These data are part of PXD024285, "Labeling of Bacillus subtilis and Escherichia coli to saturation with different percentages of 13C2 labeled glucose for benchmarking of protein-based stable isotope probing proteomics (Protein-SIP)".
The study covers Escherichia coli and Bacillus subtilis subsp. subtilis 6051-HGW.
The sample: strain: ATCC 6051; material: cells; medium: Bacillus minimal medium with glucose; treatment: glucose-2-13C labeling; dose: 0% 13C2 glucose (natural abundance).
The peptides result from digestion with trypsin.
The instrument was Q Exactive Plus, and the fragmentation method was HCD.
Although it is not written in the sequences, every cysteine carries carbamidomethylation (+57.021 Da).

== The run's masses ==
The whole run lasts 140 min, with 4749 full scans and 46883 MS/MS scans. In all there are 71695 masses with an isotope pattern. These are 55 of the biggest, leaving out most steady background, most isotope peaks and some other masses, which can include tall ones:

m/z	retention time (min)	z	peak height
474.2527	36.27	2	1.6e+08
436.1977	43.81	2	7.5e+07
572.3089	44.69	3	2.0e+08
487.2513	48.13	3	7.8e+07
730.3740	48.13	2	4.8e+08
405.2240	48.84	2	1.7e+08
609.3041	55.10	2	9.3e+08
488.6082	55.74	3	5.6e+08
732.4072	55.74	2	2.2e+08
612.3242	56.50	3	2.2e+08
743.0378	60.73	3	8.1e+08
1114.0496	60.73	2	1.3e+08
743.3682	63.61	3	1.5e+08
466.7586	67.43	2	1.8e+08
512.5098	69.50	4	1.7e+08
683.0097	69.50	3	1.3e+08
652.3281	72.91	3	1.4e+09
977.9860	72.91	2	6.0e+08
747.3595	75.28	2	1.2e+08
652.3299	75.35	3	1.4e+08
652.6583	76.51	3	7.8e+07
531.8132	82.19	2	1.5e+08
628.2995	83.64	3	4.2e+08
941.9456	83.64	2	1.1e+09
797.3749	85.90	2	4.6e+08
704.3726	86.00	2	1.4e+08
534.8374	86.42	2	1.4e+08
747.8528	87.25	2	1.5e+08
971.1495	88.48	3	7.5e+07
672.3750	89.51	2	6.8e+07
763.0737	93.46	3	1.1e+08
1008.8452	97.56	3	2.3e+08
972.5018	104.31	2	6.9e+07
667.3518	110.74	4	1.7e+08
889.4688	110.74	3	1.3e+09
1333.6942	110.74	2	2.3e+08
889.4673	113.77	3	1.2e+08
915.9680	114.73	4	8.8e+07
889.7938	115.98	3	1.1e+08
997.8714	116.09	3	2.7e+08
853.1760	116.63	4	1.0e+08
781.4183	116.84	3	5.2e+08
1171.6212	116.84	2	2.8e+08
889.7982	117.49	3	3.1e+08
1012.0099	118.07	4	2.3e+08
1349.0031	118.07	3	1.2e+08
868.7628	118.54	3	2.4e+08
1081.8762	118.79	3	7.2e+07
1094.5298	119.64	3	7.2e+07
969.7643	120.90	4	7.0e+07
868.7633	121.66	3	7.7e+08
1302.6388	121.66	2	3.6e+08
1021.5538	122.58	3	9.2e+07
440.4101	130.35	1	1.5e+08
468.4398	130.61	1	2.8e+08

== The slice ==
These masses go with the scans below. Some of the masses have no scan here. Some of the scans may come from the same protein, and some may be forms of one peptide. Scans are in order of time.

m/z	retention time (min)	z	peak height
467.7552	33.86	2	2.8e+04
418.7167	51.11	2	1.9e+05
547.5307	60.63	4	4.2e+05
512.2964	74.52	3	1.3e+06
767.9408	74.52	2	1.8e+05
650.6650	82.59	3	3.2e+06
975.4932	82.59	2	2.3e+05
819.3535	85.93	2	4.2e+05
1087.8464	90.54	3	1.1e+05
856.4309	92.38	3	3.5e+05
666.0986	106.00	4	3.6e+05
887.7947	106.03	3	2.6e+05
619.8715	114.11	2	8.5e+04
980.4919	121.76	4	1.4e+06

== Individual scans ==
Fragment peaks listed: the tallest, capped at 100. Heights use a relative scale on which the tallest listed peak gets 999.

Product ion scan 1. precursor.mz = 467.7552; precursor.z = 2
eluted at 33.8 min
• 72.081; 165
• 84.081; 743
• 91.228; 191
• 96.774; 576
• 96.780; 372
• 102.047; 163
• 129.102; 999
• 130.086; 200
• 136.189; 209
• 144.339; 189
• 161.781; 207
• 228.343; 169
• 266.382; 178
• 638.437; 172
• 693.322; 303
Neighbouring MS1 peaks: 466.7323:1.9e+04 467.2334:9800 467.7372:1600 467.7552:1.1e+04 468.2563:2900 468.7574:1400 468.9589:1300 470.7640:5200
Interpreted peaks: 129.102 is y1-H2O, 84.081 is imm(K-NH3), 693.322 is y6, 130.086 is y1-NH3
Peptide call: KIDMTAQK
Estimated confidence: about even
Other contenders: none found

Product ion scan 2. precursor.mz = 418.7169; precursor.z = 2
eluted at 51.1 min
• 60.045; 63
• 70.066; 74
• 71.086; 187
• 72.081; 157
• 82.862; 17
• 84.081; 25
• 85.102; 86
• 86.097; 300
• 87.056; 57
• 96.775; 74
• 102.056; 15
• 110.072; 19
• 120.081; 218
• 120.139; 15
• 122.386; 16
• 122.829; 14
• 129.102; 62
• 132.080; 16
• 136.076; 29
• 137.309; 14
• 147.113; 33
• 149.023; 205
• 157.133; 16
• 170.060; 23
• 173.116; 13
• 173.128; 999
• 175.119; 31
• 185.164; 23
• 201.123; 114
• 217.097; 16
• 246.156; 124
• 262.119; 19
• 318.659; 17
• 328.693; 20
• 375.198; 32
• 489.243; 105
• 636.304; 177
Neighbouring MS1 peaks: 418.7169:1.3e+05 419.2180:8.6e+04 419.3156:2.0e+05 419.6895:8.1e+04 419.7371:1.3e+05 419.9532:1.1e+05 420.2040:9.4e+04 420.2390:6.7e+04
Interpreted peaks: 173.128 is a2, 86.097 is imm(L/I), 120.081 is imm(F), 636.304 is y5, 246.156 is y2, 201.123 is b2, 489.243 is y4, 60.045 is a1, 87.056 is imm(N), 375.198 is y3, 175.119 is y1, 262.119 is int(FN), 318.659 is y5++, 102.056 is imm(E)
Peptide call: SIFNEAR
Estimated confidence: almost certain
Other contenders: none found

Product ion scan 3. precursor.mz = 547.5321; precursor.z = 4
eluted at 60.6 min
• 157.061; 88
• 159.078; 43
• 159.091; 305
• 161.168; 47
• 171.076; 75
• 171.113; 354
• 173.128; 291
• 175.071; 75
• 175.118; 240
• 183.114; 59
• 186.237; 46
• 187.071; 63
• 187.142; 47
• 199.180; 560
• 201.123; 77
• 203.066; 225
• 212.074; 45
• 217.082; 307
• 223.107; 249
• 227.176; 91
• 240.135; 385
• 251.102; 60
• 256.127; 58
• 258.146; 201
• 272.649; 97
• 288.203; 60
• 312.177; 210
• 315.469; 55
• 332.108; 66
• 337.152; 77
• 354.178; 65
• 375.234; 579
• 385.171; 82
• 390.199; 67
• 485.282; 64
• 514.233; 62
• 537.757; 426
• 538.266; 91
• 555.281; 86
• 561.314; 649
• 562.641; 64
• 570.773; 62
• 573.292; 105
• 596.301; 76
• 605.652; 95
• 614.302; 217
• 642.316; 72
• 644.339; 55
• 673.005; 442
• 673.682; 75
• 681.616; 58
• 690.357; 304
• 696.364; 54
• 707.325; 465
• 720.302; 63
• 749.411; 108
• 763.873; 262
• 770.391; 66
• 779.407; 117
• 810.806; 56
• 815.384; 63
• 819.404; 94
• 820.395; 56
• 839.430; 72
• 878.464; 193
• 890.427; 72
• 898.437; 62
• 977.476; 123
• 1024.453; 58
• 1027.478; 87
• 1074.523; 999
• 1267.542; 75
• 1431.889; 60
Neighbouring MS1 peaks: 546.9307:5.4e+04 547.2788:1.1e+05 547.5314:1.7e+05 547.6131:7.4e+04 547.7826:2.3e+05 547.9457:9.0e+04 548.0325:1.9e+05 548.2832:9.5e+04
Interpreted peaks: 1074.523 is y9, 561.314 is y4, 375.234 is y3, 673.005 is y17+++, 537.757 is y9++, 240.135 is b3-H2O, 171.113 is b2, 159.091 is imm(W), 690.357 is y5, 173.128 is int(LS-CO), 175.118 is y1, 203.066 is int(SD), 258.146 is b3, 977.476 is y8, 779.407 is y13++, 272.649 is y4-NH3++, 605.652 is y15+++, 819.404 is y6, 385.171 is int(PSAE), 201.123 is int(LS), 175.071 is int(SD-CO), 890.427 is y7, 839.430 is b8-H2O, 332.108 is int(SDE), 770.391 is y13-H2O++, 562.641 is y14+++, 898.437 is b16-NH3++, 288.203 is y2, 183.114 is int(LS-H2O), 256.127 is int(PSA), 159.078 is int(SA)
Peptide call: GLSDEKLNQKPSAEEWSIR
Estimated confidence: almost certain
Other contenders: none found

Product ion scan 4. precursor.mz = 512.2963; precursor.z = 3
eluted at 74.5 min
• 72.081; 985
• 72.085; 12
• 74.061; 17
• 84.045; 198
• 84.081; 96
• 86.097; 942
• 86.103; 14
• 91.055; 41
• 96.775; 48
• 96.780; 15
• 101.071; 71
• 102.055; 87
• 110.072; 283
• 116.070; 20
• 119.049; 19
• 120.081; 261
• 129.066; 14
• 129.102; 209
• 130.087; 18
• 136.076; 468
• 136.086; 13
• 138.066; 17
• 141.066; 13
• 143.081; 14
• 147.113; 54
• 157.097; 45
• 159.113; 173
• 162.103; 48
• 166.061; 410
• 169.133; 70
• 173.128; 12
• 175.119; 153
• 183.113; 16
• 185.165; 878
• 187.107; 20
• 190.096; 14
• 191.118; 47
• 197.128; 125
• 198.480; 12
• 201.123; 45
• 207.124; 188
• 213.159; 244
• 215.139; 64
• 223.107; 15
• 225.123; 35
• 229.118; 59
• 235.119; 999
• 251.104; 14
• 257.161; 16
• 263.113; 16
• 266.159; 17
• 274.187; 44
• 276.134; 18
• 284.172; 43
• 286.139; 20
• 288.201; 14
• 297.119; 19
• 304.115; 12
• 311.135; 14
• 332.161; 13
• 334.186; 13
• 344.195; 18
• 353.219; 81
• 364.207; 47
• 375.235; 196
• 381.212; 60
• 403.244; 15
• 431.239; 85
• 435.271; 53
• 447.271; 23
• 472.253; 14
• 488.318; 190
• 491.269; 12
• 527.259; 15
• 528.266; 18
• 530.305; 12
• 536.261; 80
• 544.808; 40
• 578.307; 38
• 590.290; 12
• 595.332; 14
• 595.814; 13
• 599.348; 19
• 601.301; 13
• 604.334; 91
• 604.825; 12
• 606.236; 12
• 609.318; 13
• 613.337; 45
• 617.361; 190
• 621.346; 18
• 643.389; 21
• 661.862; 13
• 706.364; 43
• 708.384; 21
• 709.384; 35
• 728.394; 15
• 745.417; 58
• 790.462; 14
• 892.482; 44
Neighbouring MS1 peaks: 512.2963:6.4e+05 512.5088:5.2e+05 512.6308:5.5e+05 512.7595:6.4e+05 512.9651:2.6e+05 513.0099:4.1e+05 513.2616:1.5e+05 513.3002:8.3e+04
Interpreted peaks: 235.119 is int(PH), 72.081 is imm(V), 86.097 is imm(L/I), 185.165 is a2, 110.072 is imm(H), 120.081 is imm(F), 213.159 is b2, 84.045 is imm(E-H2O), 375.235 is y3, 617.361 is y5, 488.318 is y4, 207.124 is int(PH-CO), 175.119 is y1, 197.128 is int(PV), 604.334 is y10-H2O++, 102.055 is imm(E), 431.239 is int(PHPV), 101.071 is imm(Q), 169.133 is int(PV-CO), 215.139 is int(LT), 745.417 is y6, 364.207 is y6-H2O++, 201.123 is int(TV), 613.337 is y10++, 892.482 is y7, 274.187 is y2, 706.364 is int(PHPVFQ), 544.808 is y9++, 578.307 is int(PHPVF), 447.271 is b4, 643.389 is b6, 599.348 is y5-H2O, 344.195 is int(PVF), 276.134 is int(FQ), 74.061 is imm(T), 257.161 is y2-NH3, 183.113 is int(TV-H2O), 728.394 is y6-NH3, 472.253 is int(PVFQ), 790.462 is b7, 334.186 is int(HPV), 661.862 is y11++, 601.301 is int(PVFQE), 173.128 is int(TV-CO), 604.825 is y10-NH3++
Peptide call: VLPHPVFQELTVR
Estimated confidence: almost certain
Other contenders: none found

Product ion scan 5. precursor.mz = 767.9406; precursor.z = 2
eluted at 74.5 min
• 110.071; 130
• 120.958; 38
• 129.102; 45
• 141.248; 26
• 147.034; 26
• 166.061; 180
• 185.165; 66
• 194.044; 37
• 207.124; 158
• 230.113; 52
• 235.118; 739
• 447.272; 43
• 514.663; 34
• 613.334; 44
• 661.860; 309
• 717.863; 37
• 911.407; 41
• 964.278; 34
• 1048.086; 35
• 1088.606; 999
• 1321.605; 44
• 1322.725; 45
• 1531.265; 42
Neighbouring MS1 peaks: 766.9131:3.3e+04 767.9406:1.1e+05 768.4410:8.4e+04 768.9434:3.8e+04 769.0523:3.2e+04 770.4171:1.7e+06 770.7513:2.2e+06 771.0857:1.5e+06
Same neutral mass as scan 4, in a different charge state and at about the same time. Shared peaks include scan 4's b4, y10++ and y11++.
Interpreted peaks: 1088.606 is y9, 235.118 is int(PH), 661.860 is y11++, 207.124 is int(PH-CO), 110.071 is imm(H), 185.165 is a2, 1322.725 is y11, 613.334 is y10++, 447.272 is b4
Peptide call: VLPHPVFQELTVR
Estimated confidence: highly likely
Other contenders: none found

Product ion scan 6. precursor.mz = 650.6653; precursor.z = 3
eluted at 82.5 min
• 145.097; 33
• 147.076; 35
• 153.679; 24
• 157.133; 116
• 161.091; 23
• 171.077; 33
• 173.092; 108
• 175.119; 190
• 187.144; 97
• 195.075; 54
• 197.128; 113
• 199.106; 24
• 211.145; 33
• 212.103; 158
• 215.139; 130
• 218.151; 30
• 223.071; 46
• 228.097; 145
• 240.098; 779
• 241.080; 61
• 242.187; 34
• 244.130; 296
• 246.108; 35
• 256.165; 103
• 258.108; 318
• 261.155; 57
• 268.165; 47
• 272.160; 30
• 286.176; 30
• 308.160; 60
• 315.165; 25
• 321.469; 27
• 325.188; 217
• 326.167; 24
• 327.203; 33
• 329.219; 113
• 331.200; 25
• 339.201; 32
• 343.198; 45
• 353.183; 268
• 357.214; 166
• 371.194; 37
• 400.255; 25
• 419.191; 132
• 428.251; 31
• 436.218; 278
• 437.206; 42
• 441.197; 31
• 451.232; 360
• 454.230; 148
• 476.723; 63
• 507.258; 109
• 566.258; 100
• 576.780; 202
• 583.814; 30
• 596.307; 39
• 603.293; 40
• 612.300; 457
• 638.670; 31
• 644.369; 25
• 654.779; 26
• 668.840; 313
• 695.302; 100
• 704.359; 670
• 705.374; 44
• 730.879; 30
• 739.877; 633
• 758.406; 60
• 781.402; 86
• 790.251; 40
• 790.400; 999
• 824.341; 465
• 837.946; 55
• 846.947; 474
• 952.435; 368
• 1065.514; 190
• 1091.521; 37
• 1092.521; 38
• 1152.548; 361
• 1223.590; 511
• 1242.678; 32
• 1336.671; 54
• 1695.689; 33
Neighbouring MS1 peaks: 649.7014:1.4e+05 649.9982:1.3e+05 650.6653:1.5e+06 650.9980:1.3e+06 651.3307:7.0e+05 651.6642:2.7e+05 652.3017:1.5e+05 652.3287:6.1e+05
Interpreted peaks: 790.400 is y14++, 240.098 is b2-H2O, 704.359 is y12++, 739.877 is y13++, 1223.590 is y10, 846.947 is y15++, 824.341 is y6, 612.300 is y10++, 952.435 is y7, 1152.548 is y9, 451.232 is y3, 258.108 is b2, 668.840 is y11++, 244.130 is int(TAA), 353.183 is b3-H2O, 576.780 is y9++, 175.119 is y1, 1065.514 is y8, 357.214 is int(LTAA), 454.230 is b4-H2O, 215.139 is int(LT), 329.219 is int(SLK), 197.128 is int(LT-H2O), 173.092 is int(TA), 256.165 is int(AAI), 566.258 is y4, 695.302 is y5, 187.144 is int(LT-CO), 781.402 is b8-NH3, 476.723 is y7++, 241.080 is b2-NH3, 837.946 is y15-H2O++, 1336.671 is y11, 268.165 is int(LTA-H2O), 343.198 is a3, 603.293 is y10-H2O++, 596.307 is b6-H2O, 371.194 is b3, 242.187 is int(LK), 327.203 is int(AAIA), 145.097 is int(TA-CO), 730.879 is y13-H2O++, 272.160 is int(IAS), 286.176 is int(LTA), 400.255 is int(ASLK)
Peptide call: EQLTAAIASLKEEDFER
Estimated confidence: almost certain
Other contenders: none found

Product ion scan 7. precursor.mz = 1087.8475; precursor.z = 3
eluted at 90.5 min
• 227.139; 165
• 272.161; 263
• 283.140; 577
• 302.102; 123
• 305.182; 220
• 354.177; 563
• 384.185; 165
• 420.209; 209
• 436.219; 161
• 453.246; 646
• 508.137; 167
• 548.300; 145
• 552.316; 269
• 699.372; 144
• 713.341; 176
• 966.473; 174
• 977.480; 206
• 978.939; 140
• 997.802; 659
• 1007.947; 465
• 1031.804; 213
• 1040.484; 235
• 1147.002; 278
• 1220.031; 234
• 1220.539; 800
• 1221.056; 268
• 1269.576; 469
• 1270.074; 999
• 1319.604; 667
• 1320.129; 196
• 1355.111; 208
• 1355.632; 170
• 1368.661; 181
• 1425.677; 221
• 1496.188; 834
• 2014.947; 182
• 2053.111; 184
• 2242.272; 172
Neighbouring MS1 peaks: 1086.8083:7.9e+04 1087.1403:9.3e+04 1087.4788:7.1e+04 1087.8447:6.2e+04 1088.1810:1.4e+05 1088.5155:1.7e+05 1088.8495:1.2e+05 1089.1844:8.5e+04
Interpreted peaks: 1270.074 is y23++ isotope, 453.246 is int(PGQAV), 283.140 is int(PGQ), 354.177 is int(PGQA), 1269.576 is y23++, 552.316 is int(PGQAVV), 272.161 is b3, 1040.484 is y9, 1220.031 is y22++, 1425.677 is y14, 305.182 is y3, 420.209 is y4, 1368.661 is y13, 713.341 is y14++, 384.185 is int(TPGQ), 548.300 is y5, 978.939 is y18++
Peptide call: AVTPGQAVVFYDGEECLGGGTIDDVYKDGTK
Estimated confidence: highly likely
Other contenders: none found

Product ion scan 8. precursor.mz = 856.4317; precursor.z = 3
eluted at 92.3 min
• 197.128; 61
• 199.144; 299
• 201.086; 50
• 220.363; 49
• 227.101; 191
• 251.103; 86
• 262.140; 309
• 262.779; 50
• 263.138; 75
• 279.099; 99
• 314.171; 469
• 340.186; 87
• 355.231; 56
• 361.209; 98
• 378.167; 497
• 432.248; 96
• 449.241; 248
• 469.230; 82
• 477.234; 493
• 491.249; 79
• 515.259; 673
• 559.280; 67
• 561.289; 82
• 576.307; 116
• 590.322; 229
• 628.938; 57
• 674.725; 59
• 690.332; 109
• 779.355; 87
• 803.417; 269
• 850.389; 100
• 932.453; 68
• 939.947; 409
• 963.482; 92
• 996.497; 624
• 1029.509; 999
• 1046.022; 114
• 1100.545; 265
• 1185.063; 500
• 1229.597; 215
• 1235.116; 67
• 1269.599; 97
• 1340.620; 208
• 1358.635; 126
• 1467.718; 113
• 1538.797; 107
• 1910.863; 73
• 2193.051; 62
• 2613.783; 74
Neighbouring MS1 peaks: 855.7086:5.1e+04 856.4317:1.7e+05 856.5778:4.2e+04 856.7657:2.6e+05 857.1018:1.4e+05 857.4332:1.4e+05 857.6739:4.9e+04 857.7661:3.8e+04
Interpreted peaks: 1029.509 is y9, 515.259 is y9++, 996.497 is y18++, 1185.063 is y21++, 378.167 is int(VDY), 477.234 is b4, 314.171 is b3, 939.947 is y17++, 262.140 is y2, 199.144 is b2, 803.417 is y7, 1100.545 is y10, 449.241 is a4, 1229.597 is y11, 1340.620 is y12-H2O, 227.101 is int(PE), 1358.635 is y12, 576.307 is b5, 1046.022 is y19++, 1467.718 is b13, 690.332 is y6, 1538.797 is b14, 279.099 is int(DY), 361.209 is y3, 432.248 is y4, 340.186 is int(PEI), 251.103 is int(DY-CO), 561.289 is y5, 469.230 is int(PEIE), 491.249 is int(DYVL), 263.138 is int(YV), 932.453 is y8, 201.086 is int(EA)
Peptide call: VVDYVLGSFTKEEAPEIEEAVDK
Estimated confidence: almost certain
Other contenders: none found

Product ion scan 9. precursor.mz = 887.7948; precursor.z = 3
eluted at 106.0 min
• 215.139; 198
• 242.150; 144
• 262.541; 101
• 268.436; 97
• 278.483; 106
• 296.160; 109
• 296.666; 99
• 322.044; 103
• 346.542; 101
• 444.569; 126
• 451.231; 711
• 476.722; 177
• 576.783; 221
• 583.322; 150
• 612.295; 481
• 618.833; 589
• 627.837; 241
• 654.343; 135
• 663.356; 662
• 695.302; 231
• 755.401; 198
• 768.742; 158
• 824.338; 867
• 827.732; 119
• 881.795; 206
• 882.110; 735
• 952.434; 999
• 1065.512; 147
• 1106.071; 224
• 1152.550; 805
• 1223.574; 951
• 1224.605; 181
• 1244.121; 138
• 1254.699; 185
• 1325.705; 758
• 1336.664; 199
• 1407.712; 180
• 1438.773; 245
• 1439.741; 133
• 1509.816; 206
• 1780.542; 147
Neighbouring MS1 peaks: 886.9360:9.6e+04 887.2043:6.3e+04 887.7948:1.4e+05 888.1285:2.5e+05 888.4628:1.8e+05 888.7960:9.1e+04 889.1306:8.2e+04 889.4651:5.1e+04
Relative to scan 6, the neutral mass is about 711.39 Da heavier. Recurring here: that scan's y7, y7++, y8, y9, y9++, y10, y10++ and y11.
Interpreted peaks: 952.434 is y7, 1223.574 is y10, 824.338 is y6, 1152.550 is y9, 1325.705 is b12, 882.110 is precursor-NH3+++, 451.231 is y3, 663.356 is b12++, 618.833 is b11-H2O++, 612.295 is y10++, 1438.773 is b13, 627.837 is b11++, 695.302 is y5, 1106.071 is b20++, 576.783 is y9++, 1509.816 is b14, 881.795 is precursor-H2O+++, 1336.664 is y11, 215.139 is a2, 1407.712 is y12, 476.722 is y7++, 768.742 is y20+++, 583.322 is b10-H2O++, 1065.512 is y8, 242.150 is int(QL), 1244.121 is b22++, 654.343 is b12-H2O++
Peptide call: ELDVVREQLTAAIASLKEEDFER
Estimated confidence: highly likely
Other contenders: none found

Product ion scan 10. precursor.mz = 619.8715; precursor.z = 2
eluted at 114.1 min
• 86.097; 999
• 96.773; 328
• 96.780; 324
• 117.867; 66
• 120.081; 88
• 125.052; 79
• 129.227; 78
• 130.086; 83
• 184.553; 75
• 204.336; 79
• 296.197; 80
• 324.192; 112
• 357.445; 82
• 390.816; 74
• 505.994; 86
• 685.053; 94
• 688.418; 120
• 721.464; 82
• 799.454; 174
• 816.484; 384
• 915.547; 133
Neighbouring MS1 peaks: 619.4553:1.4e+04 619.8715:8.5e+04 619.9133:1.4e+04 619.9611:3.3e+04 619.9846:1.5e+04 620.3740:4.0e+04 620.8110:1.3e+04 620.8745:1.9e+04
Interpreted peaks: 86.097 is imm(L/I), 816.484 is y7, 799.454 is y7-NH3, 915.547 is y8, 688.418 is y6, 324.192 is b3, 130.086 is y1-NH3, 296.197 is a3
Peptide call: (pyro)-QVIVQDISLLK
Estimated confidence: highly likely
Other contenders: none found

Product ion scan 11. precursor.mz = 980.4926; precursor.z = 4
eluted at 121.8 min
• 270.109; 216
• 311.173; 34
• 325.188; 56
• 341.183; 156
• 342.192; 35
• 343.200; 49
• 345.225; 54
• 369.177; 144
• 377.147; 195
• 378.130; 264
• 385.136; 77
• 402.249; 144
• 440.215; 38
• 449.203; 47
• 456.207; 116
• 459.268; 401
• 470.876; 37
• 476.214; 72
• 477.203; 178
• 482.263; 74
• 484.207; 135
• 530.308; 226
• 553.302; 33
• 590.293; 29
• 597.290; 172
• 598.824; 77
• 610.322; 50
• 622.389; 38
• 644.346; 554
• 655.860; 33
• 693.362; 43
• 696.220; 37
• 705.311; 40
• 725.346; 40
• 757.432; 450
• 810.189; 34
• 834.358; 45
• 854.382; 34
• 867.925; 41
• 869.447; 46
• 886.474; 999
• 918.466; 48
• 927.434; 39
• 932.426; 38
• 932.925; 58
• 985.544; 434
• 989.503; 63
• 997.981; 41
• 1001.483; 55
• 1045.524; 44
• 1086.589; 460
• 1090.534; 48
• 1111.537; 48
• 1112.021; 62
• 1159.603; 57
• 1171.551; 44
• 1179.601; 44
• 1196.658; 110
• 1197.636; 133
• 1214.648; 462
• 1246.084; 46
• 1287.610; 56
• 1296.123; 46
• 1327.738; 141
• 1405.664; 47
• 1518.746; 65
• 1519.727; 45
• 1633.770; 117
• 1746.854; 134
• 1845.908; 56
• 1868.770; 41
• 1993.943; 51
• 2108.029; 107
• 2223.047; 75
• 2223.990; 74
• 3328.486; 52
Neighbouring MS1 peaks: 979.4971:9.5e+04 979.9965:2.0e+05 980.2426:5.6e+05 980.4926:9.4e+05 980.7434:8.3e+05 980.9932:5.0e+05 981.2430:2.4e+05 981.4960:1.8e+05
Interpreted peaks: no assignments
Peptide call: no confident match

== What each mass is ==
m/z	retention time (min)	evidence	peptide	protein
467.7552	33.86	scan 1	KIDMTAQK (uncertain)	yuaE, if the peptide is right
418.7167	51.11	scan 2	SIFNEAR	yuaE
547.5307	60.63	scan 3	GLSDEKLNQKPSAEEWSIR	yuaE
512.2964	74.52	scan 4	VLPHPVFQELTVR	yuaE
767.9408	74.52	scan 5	VLPHPVFQELTVR	yuaE
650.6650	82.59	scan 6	EQLTAAIASLKEEDFER	yuaE
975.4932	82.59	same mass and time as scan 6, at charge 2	EQLTAAIASLKEEDFER	yuaE
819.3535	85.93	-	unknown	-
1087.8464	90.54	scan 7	AVTPGQAVVFYDGEECLGGGTIDDVYKDGTK	mnmA
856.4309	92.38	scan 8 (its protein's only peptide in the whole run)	VVDYVLGSFTKEEAPEIEEAVDK	pth (rests on one peptide)
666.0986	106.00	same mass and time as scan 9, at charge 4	ELDVVREQLTAAIASLKEEDFER	yuaE
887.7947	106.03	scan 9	ELDVVREQLTAAIASLKEEDFER	yuaE
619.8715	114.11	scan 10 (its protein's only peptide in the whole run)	(pyro)-QVIVQDISLLK	nadR (rests on one peptide)
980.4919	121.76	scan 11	unknown	-

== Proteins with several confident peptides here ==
- Scans 2, 3, 4, 5, 6 and 9: 5 peptides of Uncharacterized protein YuaE (yuaE, O32078). These scans cover residues 2-8, 17-35 and 100-135 of its 162 residues. Scan 1 may belong here too.